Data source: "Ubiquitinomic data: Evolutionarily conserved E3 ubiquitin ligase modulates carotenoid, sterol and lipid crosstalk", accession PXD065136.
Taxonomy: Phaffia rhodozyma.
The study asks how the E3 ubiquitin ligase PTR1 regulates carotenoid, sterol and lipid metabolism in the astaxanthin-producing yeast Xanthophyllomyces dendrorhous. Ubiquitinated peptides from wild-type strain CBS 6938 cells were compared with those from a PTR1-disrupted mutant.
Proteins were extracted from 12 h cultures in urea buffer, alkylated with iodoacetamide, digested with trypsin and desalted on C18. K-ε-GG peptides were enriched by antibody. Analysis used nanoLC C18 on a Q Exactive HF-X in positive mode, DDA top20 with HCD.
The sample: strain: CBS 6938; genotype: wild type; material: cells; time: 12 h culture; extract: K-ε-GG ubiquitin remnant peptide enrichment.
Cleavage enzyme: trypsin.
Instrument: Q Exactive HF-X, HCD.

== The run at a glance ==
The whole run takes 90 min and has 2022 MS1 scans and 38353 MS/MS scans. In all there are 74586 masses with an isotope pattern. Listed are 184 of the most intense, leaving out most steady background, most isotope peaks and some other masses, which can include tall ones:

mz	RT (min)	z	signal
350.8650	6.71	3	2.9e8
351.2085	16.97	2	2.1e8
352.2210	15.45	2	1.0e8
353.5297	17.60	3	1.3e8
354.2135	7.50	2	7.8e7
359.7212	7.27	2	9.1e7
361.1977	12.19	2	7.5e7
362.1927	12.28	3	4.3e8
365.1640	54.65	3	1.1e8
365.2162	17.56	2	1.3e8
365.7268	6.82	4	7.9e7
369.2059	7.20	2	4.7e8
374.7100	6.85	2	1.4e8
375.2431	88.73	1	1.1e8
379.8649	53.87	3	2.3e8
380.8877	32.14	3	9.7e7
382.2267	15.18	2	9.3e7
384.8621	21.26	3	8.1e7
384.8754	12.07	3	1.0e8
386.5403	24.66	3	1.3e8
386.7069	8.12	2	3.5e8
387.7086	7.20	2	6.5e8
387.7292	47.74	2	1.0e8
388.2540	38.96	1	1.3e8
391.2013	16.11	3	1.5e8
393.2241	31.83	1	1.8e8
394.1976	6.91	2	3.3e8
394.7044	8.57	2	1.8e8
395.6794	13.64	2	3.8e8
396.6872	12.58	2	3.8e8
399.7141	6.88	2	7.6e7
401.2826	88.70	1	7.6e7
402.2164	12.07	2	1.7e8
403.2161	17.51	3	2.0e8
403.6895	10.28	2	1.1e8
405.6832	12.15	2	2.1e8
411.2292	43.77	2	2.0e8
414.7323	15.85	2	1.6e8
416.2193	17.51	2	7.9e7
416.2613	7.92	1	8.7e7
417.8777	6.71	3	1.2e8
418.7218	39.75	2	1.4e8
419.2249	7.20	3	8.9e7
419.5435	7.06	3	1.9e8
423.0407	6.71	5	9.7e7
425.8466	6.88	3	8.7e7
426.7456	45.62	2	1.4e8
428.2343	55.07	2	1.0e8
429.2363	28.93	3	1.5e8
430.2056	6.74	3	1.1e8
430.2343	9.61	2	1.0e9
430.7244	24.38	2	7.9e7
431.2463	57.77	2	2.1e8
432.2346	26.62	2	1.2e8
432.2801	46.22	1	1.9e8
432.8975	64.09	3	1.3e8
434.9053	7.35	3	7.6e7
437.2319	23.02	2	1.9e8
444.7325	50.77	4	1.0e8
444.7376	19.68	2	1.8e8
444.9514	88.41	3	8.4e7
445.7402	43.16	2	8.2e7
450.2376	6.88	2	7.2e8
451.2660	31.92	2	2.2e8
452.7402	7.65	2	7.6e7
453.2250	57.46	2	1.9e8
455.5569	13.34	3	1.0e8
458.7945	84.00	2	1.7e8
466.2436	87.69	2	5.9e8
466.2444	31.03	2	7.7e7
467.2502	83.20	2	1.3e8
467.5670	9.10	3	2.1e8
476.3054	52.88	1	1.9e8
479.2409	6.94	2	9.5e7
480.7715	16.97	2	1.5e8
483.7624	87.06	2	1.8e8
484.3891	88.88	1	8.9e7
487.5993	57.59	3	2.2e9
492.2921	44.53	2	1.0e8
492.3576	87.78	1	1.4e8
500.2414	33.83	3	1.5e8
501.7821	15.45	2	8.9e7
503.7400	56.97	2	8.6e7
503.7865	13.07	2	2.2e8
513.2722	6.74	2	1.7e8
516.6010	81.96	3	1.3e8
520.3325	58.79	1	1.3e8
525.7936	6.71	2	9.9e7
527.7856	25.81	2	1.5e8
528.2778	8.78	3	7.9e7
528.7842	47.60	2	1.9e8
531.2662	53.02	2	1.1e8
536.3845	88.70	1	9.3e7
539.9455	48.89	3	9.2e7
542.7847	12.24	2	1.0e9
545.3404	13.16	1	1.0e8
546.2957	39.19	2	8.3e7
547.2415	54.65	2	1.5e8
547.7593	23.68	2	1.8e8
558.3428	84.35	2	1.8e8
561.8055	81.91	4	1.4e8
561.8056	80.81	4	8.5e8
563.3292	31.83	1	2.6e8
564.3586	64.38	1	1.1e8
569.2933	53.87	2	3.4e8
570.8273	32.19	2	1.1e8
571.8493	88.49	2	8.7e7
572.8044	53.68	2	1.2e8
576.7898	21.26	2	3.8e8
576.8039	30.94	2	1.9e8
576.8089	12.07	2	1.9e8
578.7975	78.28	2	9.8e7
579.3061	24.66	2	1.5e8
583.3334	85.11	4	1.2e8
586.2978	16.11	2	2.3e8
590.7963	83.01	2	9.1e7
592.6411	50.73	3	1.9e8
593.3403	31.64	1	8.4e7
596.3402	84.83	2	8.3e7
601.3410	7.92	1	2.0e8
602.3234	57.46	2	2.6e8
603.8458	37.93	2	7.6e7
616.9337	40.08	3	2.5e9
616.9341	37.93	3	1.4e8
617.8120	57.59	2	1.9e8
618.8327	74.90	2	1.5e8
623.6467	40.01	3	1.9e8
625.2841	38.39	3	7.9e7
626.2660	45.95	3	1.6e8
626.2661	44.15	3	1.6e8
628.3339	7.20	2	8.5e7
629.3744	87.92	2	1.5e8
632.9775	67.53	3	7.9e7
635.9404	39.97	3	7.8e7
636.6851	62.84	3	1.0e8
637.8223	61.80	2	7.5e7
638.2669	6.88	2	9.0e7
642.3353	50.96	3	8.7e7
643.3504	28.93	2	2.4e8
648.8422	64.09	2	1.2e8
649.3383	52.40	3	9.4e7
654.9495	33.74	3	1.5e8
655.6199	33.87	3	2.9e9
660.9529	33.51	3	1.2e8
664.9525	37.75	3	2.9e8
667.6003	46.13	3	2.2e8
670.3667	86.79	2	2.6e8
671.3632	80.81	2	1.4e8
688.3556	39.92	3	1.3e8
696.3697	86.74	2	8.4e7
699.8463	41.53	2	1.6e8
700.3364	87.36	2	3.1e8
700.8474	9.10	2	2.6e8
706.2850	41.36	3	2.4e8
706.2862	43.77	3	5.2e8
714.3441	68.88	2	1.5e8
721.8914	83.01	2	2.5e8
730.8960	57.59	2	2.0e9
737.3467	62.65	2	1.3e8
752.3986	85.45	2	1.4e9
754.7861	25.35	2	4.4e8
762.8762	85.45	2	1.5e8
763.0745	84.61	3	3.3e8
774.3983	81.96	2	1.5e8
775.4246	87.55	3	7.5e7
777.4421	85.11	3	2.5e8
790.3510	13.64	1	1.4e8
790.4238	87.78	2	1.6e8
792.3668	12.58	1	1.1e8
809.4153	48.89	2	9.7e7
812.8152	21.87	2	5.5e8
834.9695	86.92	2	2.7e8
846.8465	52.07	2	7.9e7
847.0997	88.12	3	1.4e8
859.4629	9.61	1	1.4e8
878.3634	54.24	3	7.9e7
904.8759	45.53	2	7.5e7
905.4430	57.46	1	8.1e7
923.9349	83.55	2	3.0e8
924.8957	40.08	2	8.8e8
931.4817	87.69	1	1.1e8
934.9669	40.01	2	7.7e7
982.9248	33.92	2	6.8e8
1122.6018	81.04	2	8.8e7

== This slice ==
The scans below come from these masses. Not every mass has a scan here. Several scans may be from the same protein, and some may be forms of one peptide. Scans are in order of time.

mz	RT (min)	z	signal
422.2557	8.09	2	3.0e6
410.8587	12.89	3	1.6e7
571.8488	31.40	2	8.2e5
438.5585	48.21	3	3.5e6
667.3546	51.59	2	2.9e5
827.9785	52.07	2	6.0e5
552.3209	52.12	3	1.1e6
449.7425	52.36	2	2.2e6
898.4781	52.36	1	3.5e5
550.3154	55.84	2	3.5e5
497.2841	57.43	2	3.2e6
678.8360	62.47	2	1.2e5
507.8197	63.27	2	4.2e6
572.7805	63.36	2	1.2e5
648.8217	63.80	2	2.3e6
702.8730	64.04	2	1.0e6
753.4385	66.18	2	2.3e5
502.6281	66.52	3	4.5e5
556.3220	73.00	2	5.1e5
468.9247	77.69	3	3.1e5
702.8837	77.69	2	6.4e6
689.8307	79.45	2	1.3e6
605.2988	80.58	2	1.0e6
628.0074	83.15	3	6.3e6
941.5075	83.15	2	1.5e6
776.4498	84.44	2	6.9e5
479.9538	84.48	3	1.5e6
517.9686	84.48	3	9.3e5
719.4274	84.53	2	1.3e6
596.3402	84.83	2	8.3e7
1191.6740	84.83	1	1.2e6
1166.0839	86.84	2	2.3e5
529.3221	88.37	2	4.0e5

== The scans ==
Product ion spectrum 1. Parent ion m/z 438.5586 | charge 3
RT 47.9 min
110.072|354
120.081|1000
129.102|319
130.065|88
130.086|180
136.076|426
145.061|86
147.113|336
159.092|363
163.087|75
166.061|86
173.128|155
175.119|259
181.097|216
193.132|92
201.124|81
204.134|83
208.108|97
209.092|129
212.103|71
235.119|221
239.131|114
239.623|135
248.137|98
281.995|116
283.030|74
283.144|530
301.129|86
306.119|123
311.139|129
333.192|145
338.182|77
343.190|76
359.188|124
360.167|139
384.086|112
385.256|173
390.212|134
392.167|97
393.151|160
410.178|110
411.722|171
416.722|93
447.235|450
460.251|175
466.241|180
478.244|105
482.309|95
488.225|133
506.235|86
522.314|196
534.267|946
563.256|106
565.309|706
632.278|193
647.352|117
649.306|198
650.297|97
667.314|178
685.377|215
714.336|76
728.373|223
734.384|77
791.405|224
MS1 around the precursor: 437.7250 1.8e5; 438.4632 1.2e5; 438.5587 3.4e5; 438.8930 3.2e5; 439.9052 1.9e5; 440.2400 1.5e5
Interpreted peaks: 110.072: imm H, 129.102: y1-H2O, 130.086: y1-NH3, 147.113: y1, 159.092: imm W, 301.129: int GGW, 306.119: b3-NH3, 333.192: y2, 338.182: int HSI, 390.212: y3, 392.167: b4-H2O, 393.151: b4-NH3, 410.178: b4, 447.235: y4, 506.235: b5-NH3, 534.267: y5, 563.256: b6-NH3, 647.352: y6, 649.306: b7-H2O, 667.314: b7, 734.384: y7, 791.405: y8
Proposed peptides:
1) QGHSIGSLSGGWK: 99%
From: Elongation factor 3 (A0A0F7SH72, Phaffia rhodozyma)

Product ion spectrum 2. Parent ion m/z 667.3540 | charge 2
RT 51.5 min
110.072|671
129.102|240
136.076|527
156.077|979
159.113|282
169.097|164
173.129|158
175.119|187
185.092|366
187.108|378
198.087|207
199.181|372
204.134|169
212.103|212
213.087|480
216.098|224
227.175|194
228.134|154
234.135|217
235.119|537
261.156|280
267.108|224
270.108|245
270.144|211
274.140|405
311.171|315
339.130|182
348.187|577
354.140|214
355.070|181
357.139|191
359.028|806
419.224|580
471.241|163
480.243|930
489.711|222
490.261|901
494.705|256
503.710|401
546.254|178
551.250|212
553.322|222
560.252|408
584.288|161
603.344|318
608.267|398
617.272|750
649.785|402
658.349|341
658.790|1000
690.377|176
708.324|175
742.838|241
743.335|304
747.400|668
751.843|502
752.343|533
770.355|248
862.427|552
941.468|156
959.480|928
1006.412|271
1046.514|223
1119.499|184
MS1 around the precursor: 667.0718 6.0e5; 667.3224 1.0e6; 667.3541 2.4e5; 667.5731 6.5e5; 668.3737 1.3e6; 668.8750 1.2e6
Interpreted peaks: none made
Proposed peptides: unidentified

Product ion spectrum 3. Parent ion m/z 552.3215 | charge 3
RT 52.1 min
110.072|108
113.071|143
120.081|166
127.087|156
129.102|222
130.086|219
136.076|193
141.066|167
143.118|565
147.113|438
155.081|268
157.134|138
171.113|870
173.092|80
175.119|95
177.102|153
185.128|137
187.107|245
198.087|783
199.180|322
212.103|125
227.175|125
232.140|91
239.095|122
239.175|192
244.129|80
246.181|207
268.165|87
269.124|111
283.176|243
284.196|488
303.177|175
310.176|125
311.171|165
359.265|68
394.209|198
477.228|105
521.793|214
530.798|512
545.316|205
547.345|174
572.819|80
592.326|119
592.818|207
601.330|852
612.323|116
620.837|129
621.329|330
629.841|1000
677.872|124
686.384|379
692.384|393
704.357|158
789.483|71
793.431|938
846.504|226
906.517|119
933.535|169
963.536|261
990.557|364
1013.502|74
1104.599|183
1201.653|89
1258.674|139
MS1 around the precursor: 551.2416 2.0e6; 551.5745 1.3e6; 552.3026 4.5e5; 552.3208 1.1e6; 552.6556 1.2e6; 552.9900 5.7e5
Interpreted peaks: 127.087: int GP-CO, 129.102: y1-H2O, 130.086: y1-NH3, 143.118: a2, 147.113: y1, 155.081: int GP, 157.134: int AI-CO, 171.113: b2, 185.128: int AI, 199.180: int IL-CO, 212.103: int PN, 227.175: int IL, 246.181: y2, 268.165: int LGP, 269.124: int GPN, 284.196: b3, 359.265: y3, 547.345: y5, 592.326: y11-H2O++, 592.818: y11-NH3++, 601.330: y11++, 620.837: y12-H2O++, 621.329: y12-NH3++, 629.841: y12++, 677.872: y13-NH3++, 686.384: y13++, 789.483: y6, 846.504: y7, 933.535: y8, 990.557: y9, 1104.599: y10, 1201.653: y11, 1258.674: y12
Proposed peptides:
1) VAILGPNGSGK[+114.0429]STLVK: 99%
From: Elongation factor 3 (A0A0F7SH72, Phaffia rhodozyma)

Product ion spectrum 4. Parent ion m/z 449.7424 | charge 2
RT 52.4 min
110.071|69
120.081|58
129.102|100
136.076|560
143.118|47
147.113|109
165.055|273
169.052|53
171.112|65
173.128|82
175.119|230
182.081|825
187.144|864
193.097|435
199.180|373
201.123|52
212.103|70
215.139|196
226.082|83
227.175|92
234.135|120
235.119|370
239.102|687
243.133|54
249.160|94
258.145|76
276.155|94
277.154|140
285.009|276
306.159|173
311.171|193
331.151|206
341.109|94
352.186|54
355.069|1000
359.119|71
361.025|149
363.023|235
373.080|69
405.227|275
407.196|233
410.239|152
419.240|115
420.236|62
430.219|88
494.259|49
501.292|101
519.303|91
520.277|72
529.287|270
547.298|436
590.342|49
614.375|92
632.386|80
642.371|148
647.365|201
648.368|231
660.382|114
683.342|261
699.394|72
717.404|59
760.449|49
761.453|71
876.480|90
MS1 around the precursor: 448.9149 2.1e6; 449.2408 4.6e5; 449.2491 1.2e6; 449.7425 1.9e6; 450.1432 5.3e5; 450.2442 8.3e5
Interpreted peaks: 110.071: imm H, 136.076: imm Y, 182.081: y1, 235.119: b2, 239.102: y2, 311.171: int PNV, 331.151: b3-H2O, 352.186: y3, 410.239: int PNVV, 430.219: b4-H2O, 519.303: a5, 529.287: b5-H2O, 547.298: b5, 632.386: a6, 642.371: b6-H2O, 660.382: b6, 699.394: b7-H2O, 717.404: b7
Proposed peptides:
1) HPNVVIGY: 95%
From: Elongation factor 3 (A0A0F7SH72, Phaffia rhodozyma)

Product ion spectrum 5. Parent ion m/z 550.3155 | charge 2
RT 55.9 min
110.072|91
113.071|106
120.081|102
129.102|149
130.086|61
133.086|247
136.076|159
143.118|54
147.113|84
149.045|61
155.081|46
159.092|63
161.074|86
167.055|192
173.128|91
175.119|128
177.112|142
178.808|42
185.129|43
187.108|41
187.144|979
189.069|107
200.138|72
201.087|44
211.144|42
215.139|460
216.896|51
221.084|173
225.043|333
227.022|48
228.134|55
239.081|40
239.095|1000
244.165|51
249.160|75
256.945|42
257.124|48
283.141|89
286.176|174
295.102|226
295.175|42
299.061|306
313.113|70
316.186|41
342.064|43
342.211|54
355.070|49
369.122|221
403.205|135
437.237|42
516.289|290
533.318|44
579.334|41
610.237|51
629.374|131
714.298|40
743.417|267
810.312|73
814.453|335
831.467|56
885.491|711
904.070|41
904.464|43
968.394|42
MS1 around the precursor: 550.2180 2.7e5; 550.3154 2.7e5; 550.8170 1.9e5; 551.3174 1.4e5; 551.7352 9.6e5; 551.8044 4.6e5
Interpreted peaks: 175.119: y1, 187.144: a2, 215.139: b2, 257.124: int AAN, 286.176: b3, 403.205: y3, 516.289: y4, 629.374: y5, 743.417: y6, 814.453: y7, 885.491: y8
Proposed peptides:
1) TLAANLINNR: 99%
From: Elongation factor 3 (A0A0F7SH72, Phaffia rhodozyma)

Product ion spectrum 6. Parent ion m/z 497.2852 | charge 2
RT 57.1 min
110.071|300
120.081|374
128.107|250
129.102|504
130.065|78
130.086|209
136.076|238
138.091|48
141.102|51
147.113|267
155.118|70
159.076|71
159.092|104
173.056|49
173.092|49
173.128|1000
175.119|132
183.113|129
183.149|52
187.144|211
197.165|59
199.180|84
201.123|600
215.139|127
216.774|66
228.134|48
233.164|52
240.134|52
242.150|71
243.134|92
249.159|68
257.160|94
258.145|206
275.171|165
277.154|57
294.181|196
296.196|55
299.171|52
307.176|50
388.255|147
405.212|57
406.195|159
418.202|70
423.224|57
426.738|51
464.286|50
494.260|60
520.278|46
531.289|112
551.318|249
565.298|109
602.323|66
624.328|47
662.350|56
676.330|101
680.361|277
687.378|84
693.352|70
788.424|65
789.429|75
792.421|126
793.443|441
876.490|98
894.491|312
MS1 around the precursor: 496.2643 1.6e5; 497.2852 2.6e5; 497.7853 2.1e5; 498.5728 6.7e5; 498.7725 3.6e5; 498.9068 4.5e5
Interpreted peaks: 129.102: y1-H2O, 130.086: y1-NH3, 136.076: imm Y, 147.113: y1, 173.128: a2, 183.113: b2-H2O, 187.144: int TL-CO, 201.123: b2, 215.139: int TL, 242.150: int LQ, 243.134: int LE, 249.159: int YL-CO, 257.160: y2-H2O, 258.145: y2-NH3, 275.171: y2, 277.154: int YL, 296.196: b3-H2O, 388.255: y3, 405.212: int YLQ, 406.195: int LEY, 551.318: y4, 662.350: y5-H2O, 680.361: y5, 793.443: y6, 876.490: y7-H2O, 894.491: y7
Proposed peptides:
1) VTLEYLQK: 99%
From: Elongation factor 3 (A0A0F7SH72, Phaffia rhodozyma)

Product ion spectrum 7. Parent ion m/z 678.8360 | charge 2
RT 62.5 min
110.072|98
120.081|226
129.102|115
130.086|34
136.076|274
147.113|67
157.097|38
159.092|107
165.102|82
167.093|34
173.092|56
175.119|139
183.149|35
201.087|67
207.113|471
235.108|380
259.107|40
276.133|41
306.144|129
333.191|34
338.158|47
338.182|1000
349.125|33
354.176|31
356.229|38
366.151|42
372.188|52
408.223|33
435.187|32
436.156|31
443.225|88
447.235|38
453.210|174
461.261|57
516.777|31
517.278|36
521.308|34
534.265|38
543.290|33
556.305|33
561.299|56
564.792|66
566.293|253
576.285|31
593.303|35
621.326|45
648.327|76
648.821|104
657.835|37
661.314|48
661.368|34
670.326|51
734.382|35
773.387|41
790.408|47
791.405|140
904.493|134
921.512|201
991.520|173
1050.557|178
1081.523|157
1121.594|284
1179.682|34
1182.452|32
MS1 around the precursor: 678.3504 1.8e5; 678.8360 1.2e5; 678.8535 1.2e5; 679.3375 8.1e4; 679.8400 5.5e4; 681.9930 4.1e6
Compared with scan 1, this peptide measures about 43.00 Da heavier. Shared peaks include that scan's y1, y2, y4, y5, y7 and y8.
Interpreted peaks: 110.072: imm H, 129.102: y1-H2O, 130.086: y1-NH3, 147.113: y1, 159.092: imm W, 333.191: y2, 338.158: a3, 349.125: b3-NH3, 366.151: b3, 436.156: b4-NH3, 447.235: y4, 534.265: y5, 564.792: y11++, 593.303: y12++, 670.326: precursor-NH3++, 734.382: y7, 773.387: y8-H2O, 791.405: y8, 904.493: y9, 991.520: y10
Proposed peptides:
1) [+43.0058]-QGHSIGSLSGGWK: 85%
From: Elongation factor 3 (A0A0F7SH72, Phaffia rhodozyma)

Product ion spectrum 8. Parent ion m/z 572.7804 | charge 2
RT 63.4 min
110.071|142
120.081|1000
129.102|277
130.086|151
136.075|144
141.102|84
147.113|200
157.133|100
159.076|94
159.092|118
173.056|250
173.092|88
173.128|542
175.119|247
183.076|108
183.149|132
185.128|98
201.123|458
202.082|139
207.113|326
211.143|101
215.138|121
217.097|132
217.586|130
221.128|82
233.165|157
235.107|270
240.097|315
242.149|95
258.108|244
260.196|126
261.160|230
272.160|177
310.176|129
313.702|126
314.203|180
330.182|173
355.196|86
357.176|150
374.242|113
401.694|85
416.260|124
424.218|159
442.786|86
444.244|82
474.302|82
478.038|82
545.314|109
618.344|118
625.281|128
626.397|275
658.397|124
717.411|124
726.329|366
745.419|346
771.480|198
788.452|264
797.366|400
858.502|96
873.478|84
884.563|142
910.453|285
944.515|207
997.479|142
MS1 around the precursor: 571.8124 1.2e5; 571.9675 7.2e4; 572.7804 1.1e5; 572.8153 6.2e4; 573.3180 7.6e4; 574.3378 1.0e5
Interpreted peaks: 120.081: imm F, 129.102: y1-H2O, 130.086: y1-NH3, 136.075: imm Y, 147.113: y1, 207.113: a2, 217.097: b2-H2O, 235.107: b2, 272.160: int SLA, 310.176: y2, 330.182: b3-H2O, 625.281: y5, 726.329: y6, 797.366: y7, 910.453: y8, 997.479: y9
Proposed peptides:
1) FSLATADEYK: 99%
From: Elongation factor 3 (A0A0F7SH72, Phaffia rhodozyma)

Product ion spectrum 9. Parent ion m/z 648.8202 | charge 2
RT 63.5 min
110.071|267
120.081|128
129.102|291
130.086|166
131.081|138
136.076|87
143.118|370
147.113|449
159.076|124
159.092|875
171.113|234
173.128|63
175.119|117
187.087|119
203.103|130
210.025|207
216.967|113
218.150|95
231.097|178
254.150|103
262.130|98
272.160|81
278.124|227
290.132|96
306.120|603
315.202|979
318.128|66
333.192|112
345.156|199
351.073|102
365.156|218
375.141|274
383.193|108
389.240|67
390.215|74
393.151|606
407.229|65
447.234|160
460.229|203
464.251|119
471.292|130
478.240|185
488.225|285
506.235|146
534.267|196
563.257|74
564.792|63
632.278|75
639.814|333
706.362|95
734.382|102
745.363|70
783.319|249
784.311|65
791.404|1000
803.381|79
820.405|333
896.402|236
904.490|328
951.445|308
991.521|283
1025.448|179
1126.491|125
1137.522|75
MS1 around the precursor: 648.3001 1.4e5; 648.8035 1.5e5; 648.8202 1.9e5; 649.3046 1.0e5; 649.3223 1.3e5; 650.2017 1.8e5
Relative to scan 1, the neutral mass is about 17.03 Da lighter. Shared peaks include scan 1's y1, y2, y3, y4, y5, y7 and y8. Moved by the same mass: scan 1's b4 to 393.151.
Interpreted peaks: 110.071: imm H, 129.102: y1-H2O, 130.086: y1-NH3, 143.118: int IG-CO, 147.113: y1, 159.092: imm W, 171.113: int IG, 278.124: a3, 306.120: b3, 333.192: y2, 365.156: a4, 375.141: b4-H2O, 390.215: y3, 393.151: b4, 447.234: y4, 478.240: a5, 488.225: b5-H2O, 506.235: b5, 534.267: y5, 563.257: b6, 564.792: y11++, 632.278: b7-H2O, 639.814: precursor-H2O++, 734.382: y7, 745.363: b8-H2O, 791.404: y8, 904.490: y9, 991.521: y10
Proposed peptides:
1) [-17.0265]-QGHSIGSLSGGWK: 99%
From: Elongation factor 3 (A0A0F7SH72, Phaffia rhodozyma)

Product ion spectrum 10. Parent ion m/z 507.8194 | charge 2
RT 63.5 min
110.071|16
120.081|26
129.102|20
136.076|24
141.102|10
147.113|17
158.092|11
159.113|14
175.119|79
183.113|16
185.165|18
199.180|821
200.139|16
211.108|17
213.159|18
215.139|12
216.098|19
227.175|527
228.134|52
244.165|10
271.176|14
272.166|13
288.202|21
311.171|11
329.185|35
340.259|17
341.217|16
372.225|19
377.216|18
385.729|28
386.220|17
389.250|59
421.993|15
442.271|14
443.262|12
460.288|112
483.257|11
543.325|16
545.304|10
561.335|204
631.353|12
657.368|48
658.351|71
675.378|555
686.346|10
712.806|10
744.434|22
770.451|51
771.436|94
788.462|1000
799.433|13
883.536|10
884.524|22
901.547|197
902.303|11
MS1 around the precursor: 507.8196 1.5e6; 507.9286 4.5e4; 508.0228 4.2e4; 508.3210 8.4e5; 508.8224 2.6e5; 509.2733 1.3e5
Interpreted peaks: 158.092: y1-NH3, 175.119: y1, 199.180: a2, 200.139: int LN-CO, 215.139: int TL, 216.098: int NT, 227.175: b2, 228.134: int LN, 271.176: y2-NH3, 272.166: y5-H2O++, 288.202: y2, 329.185: y6-H2O++, 340.259: b3, 341.217: int LLN, 372.225: y3-NH3, 385.729: y7-H2O++, 386.220: y7-NH3++, 389.250: y3, 443.262: y4-NH3, 460.288: y4, 543.325: y5-H2O, 561.335: y5, 657.368: y6-H2O, 658.351: y6-NH3, 675.378: y6, 770.451: y7-H2O, 771.436: y7-NH3, 788.462: y7, 883.536: y8-H2O, 884.524: y8-NH3, 901.547: y8
Proposed peptides:
1) ILLNTATLR: 99%
From: Elongation factor 3 (A0A0F7SH72, Phaffia rhodozyma)

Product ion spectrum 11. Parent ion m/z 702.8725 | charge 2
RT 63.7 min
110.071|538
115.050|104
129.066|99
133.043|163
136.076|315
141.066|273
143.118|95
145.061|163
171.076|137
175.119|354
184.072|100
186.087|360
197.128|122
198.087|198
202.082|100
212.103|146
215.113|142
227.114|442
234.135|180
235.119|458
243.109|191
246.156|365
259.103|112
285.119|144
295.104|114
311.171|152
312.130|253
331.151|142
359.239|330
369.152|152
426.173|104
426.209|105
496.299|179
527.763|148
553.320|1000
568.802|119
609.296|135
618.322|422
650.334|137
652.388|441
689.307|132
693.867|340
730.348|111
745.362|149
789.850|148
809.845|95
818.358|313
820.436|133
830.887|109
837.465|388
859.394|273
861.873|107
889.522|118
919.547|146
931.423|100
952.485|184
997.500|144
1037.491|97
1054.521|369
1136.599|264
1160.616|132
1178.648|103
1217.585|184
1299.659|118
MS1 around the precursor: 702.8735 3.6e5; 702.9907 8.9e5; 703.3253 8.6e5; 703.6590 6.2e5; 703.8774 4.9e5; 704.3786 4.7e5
Interpreted peaks: 110.071: imm H, 136.076: imm Y, 227.114: y2, 235.119: b2, 311.171: int PNV, 331.151: b3-H2O, 426.209: y4, 693.867: precursor-H2O++, 745.362: y7, 1160.616: b11-H2O
Proposed peptides:
1) HPNVVIGYVAQHA: 50%
From: Elongation factor 3 (A0A0F7SH72, Phaffia rhodozyma), if the peptide is right

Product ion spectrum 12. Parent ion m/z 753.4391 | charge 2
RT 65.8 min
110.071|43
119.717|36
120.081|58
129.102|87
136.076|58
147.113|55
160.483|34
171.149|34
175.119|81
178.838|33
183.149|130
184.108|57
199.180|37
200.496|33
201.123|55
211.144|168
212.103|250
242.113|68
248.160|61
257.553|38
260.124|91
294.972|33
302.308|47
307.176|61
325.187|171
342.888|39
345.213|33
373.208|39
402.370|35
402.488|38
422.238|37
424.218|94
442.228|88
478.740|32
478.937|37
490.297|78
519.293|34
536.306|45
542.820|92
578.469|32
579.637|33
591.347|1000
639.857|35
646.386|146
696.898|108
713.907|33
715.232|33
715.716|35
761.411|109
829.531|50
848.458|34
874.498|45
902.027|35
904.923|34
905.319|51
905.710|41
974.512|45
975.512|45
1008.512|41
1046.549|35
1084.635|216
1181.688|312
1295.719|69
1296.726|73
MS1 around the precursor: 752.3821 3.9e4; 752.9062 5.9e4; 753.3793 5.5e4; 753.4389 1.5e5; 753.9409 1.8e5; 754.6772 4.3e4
Interpreted peaks: 129.102: y1-H2O, 147.113: y1, 183.149: a2, 184.108: int PN-CO, 211.144: b2, 212.103: int PN, 248.160: y2, 307.176: b3-H2O, 325.187: b3, 422.238: b4, 490.297: y3, 519.293: b5, 536.306: int PPLLD, 542.820: y9++, 591.347: y10++, 639.857: y11-NH3++, 646.386: y5, 696.898: y12++, 761.411: y6, 874.498: y7, 1084.635: y9, 1181.688: y10, 1295.719: y11, 1296.726: y11 M+1
Proposed peptides:
1) LPNPPLLDGVK[+114.0429]TK: 99%
From: Elongation factor 3 (A0A0F7SH72, Phaffia rhodozyma)

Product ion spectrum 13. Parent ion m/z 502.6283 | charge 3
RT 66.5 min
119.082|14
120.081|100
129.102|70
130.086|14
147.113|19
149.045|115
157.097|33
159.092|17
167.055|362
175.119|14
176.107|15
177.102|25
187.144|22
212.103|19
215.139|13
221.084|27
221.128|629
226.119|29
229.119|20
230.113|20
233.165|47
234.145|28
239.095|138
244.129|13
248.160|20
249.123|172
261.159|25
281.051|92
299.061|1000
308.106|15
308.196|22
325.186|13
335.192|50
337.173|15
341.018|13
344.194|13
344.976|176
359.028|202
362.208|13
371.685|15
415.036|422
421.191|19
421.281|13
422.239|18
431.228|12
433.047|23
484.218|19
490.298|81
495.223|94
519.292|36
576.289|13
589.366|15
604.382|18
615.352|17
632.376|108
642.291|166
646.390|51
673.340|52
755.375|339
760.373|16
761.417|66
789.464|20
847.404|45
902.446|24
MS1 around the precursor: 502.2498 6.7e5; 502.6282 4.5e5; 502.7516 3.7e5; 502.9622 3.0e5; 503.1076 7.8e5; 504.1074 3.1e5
The same neutral mass as scan 12, in a different charge state. Recurring here: that scan's b3, b4, b5, y1, y2, y3, y5 and y6.
Interpreted peaks: 129.102: y1-H2O, 130.086: y1-NH3, 147.113: y1, 248.160: y2, 325.186: b3, 422.239: b4, 490.298: y3, 519.292: b5, 589.366: y4, 604.382: a6, 615.352: b6-NH3, 632.376: b6, 646.390: y5, 761.417: y6
Proposed peptides:
1) LPNPPLLDGVK[+114.0429]TK: 90%
From: Elongation factor 3 (A0A0F7SH72, Phaffia rhodozyma)
Probably mixed in: TFLFC[+57.0215]TSK, charge 2, m/z 502.25; its peaks: 234.145: y2, 249.123: b2, 335.192: y3, 362.208: b3, 495.223: y4, 642.291: y5, 755.375: y6, 902.446: y7

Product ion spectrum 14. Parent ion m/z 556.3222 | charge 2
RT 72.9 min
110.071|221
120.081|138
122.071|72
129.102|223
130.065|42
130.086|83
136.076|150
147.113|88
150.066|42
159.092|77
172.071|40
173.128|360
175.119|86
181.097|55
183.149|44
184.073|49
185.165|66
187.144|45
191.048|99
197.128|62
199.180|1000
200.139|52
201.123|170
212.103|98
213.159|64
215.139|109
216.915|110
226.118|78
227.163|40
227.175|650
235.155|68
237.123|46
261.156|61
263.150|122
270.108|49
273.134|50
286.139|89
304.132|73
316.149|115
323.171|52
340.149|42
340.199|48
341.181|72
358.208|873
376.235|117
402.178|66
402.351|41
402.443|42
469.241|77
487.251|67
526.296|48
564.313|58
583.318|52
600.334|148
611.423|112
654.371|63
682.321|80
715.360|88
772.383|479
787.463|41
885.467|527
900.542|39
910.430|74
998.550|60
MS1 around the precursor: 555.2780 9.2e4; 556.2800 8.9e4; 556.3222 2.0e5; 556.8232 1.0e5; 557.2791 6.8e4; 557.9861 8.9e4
Interpreted peaks: 129.102: y1-H2O, 130.086: y1-NH3, 147.113: y1, 199.180: a2, 212.103: int PN, 227.175: b2, 261.156: y2, 286.139: int IGD, 340.199: y3-H2O, 341.181: y3-NH3, 358.208: y3, 469.241: y4-H2O, 487.251: y4, 600.334: y5, 715.360: y6, 772.383: y7, 885.467: y8, 998.550: y9
Proposed peptides:
1) LLIGDLEPNK: 99%
From: Elongation factor 3 (A0A0F7SH72, Phaffia rhodozyma)

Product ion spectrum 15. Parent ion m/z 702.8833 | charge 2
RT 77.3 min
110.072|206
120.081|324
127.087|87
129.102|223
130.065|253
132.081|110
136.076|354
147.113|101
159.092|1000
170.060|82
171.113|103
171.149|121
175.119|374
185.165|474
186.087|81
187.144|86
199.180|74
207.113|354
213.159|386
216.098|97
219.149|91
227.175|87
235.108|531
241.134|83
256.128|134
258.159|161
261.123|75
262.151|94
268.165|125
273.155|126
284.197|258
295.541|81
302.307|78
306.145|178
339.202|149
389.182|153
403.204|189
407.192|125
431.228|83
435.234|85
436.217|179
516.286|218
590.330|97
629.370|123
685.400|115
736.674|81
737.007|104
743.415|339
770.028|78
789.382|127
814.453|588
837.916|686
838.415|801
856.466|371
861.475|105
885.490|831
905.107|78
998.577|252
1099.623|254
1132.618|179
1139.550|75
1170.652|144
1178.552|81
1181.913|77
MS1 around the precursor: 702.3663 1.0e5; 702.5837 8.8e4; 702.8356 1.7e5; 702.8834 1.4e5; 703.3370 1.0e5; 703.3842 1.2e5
Compared with scan 5, the neutral mass is about 305.14 Da heavier. The peaks in common include that scan's y1, y3, y4, y5, y6, y7 and y8.
Interpreted peaks: 136.076: imm Y, 175.119: y1, 207.113: a2, 235.108: b2, 306.145: b3, 389.182: b4-H2O, 403.204: y3, 407.192: b4, 516.286: y4, 629.370: y5, 743.415: y6, 814.453: y7, 885.490: y8, 998.577: y9, 1099.623: y10, 1170.652: y11
Proposed peptides:
1) YAATLAANLINNR: 99%
From: Elongation factor 3 (A0A0F7SH72, Phaffia rhodozyma)

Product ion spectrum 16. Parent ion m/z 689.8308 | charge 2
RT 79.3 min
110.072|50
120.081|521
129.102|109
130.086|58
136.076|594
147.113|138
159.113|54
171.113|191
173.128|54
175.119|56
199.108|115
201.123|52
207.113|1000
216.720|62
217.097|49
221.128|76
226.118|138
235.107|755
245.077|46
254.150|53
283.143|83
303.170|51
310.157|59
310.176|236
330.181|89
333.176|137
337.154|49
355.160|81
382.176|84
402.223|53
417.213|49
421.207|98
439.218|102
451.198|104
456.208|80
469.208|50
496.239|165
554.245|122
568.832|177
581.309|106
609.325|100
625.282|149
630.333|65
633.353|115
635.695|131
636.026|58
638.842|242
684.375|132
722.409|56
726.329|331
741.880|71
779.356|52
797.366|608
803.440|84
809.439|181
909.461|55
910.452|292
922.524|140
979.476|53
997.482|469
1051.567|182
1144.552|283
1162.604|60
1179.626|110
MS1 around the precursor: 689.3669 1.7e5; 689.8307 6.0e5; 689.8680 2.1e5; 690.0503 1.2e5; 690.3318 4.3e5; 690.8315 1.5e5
Relative to scan 8, the neutral mass is about 234.10 Da heavier. Shared peaks include that scan's y1, y2, y5, y6, y7, y8 and y9. Moved by the same mass: scan 8's b2 to 469.208 (b4 here).
Interpreted peaks: 120.081: imm F, 129.102: y1-H2O, 130.086: y1-NH3, 136.076: imm Y, 147.113: y1, 173.128: int SL-CO, 201.123: int SL, 207.113: a2, 217.097: b2-H2O, 235.107: b2, 245.077: int DE, 310.176: y2, 382.176: b3, 421.207: y3-H2O, 439.218: y3, 451.198: b4-H2O, 469.208: b4, 554.245: y4, 625.282: y5, 726.329: y6, 779.356: y7-H2O, 797.366: y7, 910.452: y8, 979.476: y9-H2O, 997.482: y9, 1144.552: y10
Proposed peptides:
1) AYFSLATADEYK: 99%
From: Elongation factor 3 (A0A0F7SH72, Phaffia rhodozyma)
Probably mixed in: TPQELSLLYGEK, charge 2, m/z 689.37; its peaks: 199.108: b2, 333.176: y3, 456.208: b4, 496.239: y4, 609.325: y5, 722.409: y6, 809.439: y7, 922.524: y8, 1051.567: y9, 1179.626: y10

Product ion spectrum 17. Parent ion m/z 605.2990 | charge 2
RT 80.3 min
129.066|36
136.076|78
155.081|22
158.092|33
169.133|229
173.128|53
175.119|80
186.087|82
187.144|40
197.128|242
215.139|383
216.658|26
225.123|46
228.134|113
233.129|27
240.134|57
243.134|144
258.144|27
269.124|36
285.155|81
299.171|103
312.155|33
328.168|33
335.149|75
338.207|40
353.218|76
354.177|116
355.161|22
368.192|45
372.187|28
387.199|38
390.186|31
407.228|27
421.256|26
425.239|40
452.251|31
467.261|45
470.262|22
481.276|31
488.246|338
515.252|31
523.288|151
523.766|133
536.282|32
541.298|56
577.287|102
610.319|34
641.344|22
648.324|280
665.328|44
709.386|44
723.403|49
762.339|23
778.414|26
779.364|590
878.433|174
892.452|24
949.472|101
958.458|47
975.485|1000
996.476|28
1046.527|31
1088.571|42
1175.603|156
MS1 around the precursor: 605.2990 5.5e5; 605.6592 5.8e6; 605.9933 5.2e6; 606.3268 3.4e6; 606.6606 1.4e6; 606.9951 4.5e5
Interpreted peaks: 136.076: imm Y, 158.092: y1-NH3, 175.119: y1, 233.129: a2, 421.256: y3, 515.252: y9-NH3++, 523.766: y9++, 536.282: y4, 665.328: y5, 778.414: y6, 892.452: y7, 949.472: y8, 1046.527: y9
Proposed peptides:
1) YPGNLEDFVR: 90%
From: Elongation factor 3 (A0A0F7SH72, Phaffia rhodozyma)

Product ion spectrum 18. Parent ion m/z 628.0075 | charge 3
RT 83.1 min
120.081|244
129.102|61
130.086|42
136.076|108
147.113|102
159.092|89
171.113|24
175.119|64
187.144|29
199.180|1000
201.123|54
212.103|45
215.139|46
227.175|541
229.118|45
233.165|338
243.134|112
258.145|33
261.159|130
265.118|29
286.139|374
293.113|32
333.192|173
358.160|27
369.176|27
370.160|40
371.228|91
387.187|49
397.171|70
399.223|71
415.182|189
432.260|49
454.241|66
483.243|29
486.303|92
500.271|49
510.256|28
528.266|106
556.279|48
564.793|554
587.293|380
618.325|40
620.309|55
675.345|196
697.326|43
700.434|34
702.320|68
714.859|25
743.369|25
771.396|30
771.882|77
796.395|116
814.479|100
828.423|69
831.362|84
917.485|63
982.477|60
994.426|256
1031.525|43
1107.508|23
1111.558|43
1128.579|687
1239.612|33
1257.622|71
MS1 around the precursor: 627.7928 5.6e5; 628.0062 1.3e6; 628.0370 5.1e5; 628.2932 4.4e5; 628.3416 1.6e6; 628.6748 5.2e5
Compared with scan 14, this peptide measures about 770.37 Da heavier. Recurring here: that scan's b2 and y1. Shifted by that mass: scan 14's y2 to 1031.525 (y8 here), y3 to 1128.579 (y9 here), y4 to 1257.622 (y10 here).
Interpreted peaks: 129.102: y1-H2O, 130.086: y1-NH3, 147.113: y1, 159.092: imm W, 171.113: int IG, 199.180: a2, 201.123: int DL-CO, 212.103: int PN, 215.139: int LE-CO, 227.175: b2, 229.118: int DL, 243.134: int LE, 286.139: int IGD, 333.192: y2, 358.160: int DLE, 399.223: int LIGD, 415.182: int GDLE, 432.260: y3, 454.241: int PNK[+114.0429], 556.279: y9-NH3++, 564.793: y9++, 618.325: y5, 620.309: y10-H2O++, 675.345: y6, 697.326: int PNK[+114.0429]GGE, 743.369: y12++, 771.882: y13++, 828.423: y14++, 917.485: y7, 1031.525: y8, 1111.558: y9-NH3, 1128.579: y9, 1239.612: y10-H2O, 1257.622: y10
Proposed peptides:
1) LLIGDLEPNK[+114.0429]GGEVWK: 99%
From: Elongation factor 3 (A0A0F7SH72, Phaffia rhodozyma)

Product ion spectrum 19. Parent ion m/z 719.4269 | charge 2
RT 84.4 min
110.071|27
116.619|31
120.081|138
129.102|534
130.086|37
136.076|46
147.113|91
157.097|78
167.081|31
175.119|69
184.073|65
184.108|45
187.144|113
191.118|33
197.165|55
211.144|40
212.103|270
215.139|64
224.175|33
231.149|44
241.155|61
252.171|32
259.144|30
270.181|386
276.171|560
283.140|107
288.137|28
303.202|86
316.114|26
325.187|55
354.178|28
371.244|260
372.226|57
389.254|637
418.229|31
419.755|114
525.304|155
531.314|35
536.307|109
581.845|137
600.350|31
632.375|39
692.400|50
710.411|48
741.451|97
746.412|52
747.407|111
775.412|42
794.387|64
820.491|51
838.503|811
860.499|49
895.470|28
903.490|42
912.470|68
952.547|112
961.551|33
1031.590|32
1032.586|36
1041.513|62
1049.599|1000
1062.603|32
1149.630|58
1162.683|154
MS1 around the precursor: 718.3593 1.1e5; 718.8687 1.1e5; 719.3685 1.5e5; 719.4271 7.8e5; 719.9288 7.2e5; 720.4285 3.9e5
Interpreted peaks: 120.081: imm F, 129.102: y1-H2O, 130.086: y1-NH3, 147.113: y1, 157.097: int GV, 184.108: int PN-CO, 211.144: int LP, 212.103: int PN, 259.144: b2-NH3, 276.171: b2, 303.202: y3, 325.187: int LPN, 371.244: b3-H2O, 372.226: b3-NH3, 389.254: b3, 418.229: y4, 419.755: y8++, 525.304: y10++, 531.314: y5, 536.307: int PPLLD, 581.845: y11++, 600.350: b5, 632.375: int PNPPLL, 741.451: y7, 820.491: y8-H2O, 838.503: y8, 952.547: y9, 1031.590: y10-H2O, 1032.586: y10-H2O M+1, 1049.599: y10, 1162.683: y11
Proposed peptides:
1) FKLPNPPLLDGVK: 99%
From: Elongation factor 3 (A0A0F7SH72, Phaffia rhodozyma)

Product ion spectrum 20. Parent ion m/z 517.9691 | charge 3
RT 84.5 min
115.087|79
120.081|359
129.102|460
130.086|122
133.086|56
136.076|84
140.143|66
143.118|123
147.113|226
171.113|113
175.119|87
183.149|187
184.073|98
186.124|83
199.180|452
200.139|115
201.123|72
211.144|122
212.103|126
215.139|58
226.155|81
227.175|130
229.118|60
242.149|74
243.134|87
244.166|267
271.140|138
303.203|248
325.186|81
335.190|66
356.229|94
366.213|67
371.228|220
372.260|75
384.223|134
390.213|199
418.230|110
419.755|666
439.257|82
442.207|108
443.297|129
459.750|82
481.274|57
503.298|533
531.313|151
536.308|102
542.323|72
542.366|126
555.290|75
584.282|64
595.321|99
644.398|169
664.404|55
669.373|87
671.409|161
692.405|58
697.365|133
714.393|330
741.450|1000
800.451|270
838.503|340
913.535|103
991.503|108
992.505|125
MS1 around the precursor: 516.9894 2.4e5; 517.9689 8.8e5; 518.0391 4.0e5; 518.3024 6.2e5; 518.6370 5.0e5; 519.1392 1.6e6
Compared with scan 19, this peptide measures about 114.05 Da heavier. Shared peaks include that scan's y1, y3, y4, y5, y7, y8 and y8++. Shifted by that mass: scan 19's b2 to 390.213, b3 to 503.298, b5 to 714.393.
Interpreted peaks: 120.081: imm F, 129.102: y1-H2O, 130.086: y1-NH3, 147.113: y1, 183.149: int LP-CO, 199.180: int LL-CO, 201.123: int LD-CO, 211.144: int LP, 212.103: int PN, 227.175: int LL, 229.118: int LD, 303.203: y3, 325.186: int LPN, 356.229: int K[+114.0429]L, 371.228: y7++, 390.213: b2, 418.230: y4, 419.755: y8++, 439.257: int PLLD, 503.298: b3, 531.313: y5, 536.308: int PPLLD, 644.398: y6, 697.365: b5-NH3, 714.393: b5, 741.450: y7, 838.503: y8
Proposed peptides:
1) FK[+114.0429]LPNPPLLDGVK: 99%
From: Elongation factor 3 (A0A0F7SH72, Phaffia rhodozyma)

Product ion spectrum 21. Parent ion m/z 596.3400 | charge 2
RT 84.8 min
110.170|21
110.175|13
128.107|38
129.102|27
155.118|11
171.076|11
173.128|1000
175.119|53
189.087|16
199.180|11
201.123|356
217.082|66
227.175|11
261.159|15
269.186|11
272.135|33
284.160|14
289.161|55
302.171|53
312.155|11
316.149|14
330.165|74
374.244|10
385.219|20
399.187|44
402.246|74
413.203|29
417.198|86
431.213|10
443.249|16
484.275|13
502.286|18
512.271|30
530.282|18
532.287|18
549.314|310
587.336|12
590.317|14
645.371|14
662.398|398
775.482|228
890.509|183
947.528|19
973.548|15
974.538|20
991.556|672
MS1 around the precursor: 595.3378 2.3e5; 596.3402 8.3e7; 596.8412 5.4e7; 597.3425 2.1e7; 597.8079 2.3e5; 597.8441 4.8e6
Interpreted peaks: 173.128: a2, 175.119: y1, 189.087: int TD-CO, 199.180: int II-CO, 201.123: b2, 217.082: int TD, 227.175: int II, 261.159: int IF, 272.135: y2-NH3, 284.160: b3-H2O, 289.161: y2, 302.171: b3, 312.155: int TDI-H2O, 316.149: int VTD, 330.165: int TDI, 374.244: int IIF, 385.219: y3-NH3, 399.187: b4-H2O, 402.246: y3, 417.198: b4, 443.249: int TDII, 502.286: a5, 512.271: b5-H2O, 530.282: b5, 532.287: y4-NH3, 549.314: y4, 587.336: precursor-H2O++, 645.371: y5-NH3, 662.398: y5, 775.482: y6, 890.509: y7, 973.548: y8-H2O, 974.538: y8-NH3, 991.556: y8
Proposed peptides:
1) TVTDIIFLNR: 99%
From: Elongation factor 3 (A0A0F7SH72, Phaffia rhodozyma)

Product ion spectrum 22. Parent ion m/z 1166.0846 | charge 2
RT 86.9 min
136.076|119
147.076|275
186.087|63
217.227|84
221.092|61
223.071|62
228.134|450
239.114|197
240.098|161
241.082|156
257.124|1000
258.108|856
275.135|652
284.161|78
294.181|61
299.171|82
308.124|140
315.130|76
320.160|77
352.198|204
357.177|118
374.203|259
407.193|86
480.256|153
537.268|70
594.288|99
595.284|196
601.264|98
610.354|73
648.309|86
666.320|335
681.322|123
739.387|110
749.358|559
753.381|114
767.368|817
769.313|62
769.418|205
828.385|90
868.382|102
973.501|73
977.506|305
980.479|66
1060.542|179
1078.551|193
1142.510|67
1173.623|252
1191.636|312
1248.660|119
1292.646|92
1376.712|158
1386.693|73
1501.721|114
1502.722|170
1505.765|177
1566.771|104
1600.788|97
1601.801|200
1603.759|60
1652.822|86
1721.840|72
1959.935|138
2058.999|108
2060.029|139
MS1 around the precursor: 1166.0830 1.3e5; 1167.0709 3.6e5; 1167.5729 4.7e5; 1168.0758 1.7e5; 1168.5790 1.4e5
Interpreted peaks: 284.161: b3-H2O, 601.264: b6-NH3, 769.418: y7, 973.501: y9, 1386.693: y13, 1501.721: y14, 1502.722: y14 M+1, 1600.788: y15
Proposed peptides:
1) STLMNAIVN[+0.9840]GQVEGFPSPDVVR: 60%
From: Elongation factor 3 (A0A0F7SH72, Phaffia rhodozyma), if the peptide is right

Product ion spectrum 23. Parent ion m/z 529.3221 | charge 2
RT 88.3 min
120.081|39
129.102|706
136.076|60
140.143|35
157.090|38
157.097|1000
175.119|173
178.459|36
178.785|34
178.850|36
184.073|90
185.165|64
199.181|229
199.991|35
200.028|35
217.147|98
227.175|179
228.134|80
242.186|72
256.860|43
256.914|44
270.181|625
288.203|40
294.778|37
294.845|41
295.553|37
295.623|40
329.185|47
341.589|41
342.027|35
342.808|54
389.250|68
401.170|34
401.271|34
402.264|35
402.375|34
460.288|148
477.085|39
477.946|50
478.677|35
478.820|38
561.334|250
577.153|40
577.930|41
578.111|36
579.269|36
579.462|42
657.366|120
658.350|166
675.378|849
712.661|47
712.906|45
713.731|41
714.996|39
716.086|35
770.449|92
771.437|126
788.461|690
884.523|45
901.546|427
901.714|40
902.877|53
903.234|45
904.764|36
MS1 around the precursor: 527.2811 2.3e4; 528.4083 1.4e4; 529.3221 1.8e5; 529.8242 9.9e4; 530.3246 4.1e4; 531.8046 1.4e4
Compared with scan 10, this peptide measures about 43.01 Da heavier. Shared peaks include that scan's y1, y2, y3, y4, y5, y6, y7 and y8. Shifted by that mass: that scan's b2 to 270.181.
Interpreted peaks: 129.102: a1, 157.097: b1, 175.119: y1, 199.181: int LL-CO, 227.175: int LL, 228.134: int LN, 242.186: a2, 270.181: b2, 288.203: y2, 329.185: y6-H2O++, 389.250: y3, 460.288: y4, 561.334: y5, 657.366: y6-H2O, 658.350: y6-NH3, 675.378: y6, 771.437: y7-NH3, 788.461: y7, 884.523: y8-NH3, 901.546: y8
Proposed peptides:
1) [+43.0058]-ILLNTATLR: 85%
From: Elongation factor 3 (A0A0F7SH72, Phaffia rhodozyma)

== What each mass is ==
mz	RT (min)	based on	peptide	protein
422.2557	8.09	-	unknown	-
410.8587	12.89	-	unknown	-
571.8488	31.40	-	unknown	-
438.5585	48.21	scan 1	QGHSIGSLSGGWK	Elongation factor 3 (A0A0F7SH72)
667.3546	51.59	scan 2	unknown	-
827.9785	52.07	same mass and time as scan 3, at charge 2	VAILGPNGSGK[+114.0429]STLVK	Elongation factor 3 (A0A0F7SH72)
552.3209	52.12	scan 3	VAILGPNGSGK[+114.0429]STLVK	Elongation factor 3 (A0A0F7SH72)
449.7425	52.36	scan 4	HPNVVIGY	Elongation factor 3 (A0A0F7SH72)
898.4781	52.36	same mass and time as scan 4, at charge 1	HPNVVIGY	Elongation factor 3 (A0A0F7SH72)
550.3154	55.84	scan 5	TLAANLINNR	Elongation factor 3 (A0A0F7SH72)
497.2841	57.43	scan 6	VTLEYLQK	Elongation factor 3 (A0A0F7SH72)
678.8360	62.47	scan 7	[+43.0058]-QGHSIGSLSGGWK	Elongation factor 3 (A0A0F7SH72)
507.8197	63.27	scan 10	ILLNTATLR	Elongation factor 3 (A0A0F7SH72)
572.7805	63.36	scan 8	FSLATADEYK	Elongation factor 3 (A0A0F7SH72)
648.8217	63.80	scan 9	[-17.0265]-QGHSIGSLSGGWK	Elongation factor 3 (A0A0F7SH72)
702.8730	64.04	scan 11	HPNVVIGYVAQHA (uncertain)	Elongation factor 3 (A0A0F7SH72), if the peptide is right
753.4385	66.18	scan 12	LPNPPLLDGVK[+114.0429]TK	Elongation factor 3 (A0A0F7SH72)
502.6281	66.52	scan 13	LPNPPLLDGVK[+114.0429]TK	Elongation factor 3 (A0A0F7SH72)
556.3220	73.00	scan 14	LLIGDLEPNK	Elongation factor 3 (A0A0F7SH72)
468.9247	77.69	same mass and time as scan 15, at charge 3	YAATLAANLINNR	Elongation factor 3 (A0A0F7SH72)
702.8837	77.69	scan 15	YAATLAANLINNR	Elongation factor 3 (A0A0F7SH72)
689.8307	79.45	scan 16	AYFSLATADEYK	Elongation factor 3 (A0A0F7SH72)
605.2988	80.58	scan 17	YPGNLEDFVR	Elongation factor 3 (A0A0F7SH72)
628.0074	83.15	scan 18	LLIGDLEPNK[+114.0429]GGEVWK	Elongation factor 3 (A0A0F7SH72)
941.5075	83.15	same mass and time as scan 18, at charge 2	LLIGDLEPNK[+114.0429]GGEVWK	Elongation factor 3 (A0A0F7SH72)
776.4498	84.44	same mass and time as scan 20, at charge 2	FK[+114.0429]LPNPPLLDGVK	Elongation factor 3 (A0A0F7SH72)
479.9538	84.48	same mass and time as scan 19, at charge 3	FKLPNPPLLDGVK	Elongation factor 3 (A0A0F7SH72)
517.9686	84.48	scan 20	FK[+114.0429]LPNPPLLDGVK	Elongation factor 3 (A0A0F7SH72)
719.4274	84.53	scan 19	FKLPNPPLLDGVK	Elongation factor 3 (A0A0F7SH72)
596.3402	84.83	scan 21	TVTDIIFLNR	Elongation factor 3 (A0A0F7SH72)
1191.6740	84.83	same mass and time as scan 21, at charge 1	TVTDIIFLNR	Elongation factor 3 (A0A0F7SH72)
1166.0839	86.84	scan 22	STLMNAIVN[+0.9840]GQVEGFPSPDVVR (uncertain)	Elongation factor 3 (A0A0F7SH72), if the peptide is right
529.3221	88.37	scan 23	[+43.0058]-ILLNTATLR	Elongation factor 3 (A0A0F7SH72)

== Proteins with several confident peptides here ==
- Scans 1, 3, 4, 5, 6, 7, 8, 9, 10, 12, 13, 14, 15, 16, 17, 18, 19, 20, 21 and 23: 15 peptides of Elongation factor 3 (A0A0F7SH72, Phaffia rhodozyma). These scans cover residues 363-375, 402-409, 443-451, 540-552, 610-619, 625-634, 641-667 and 702-741 of its 1040 residues. Scans 11 and 22 may belong here too.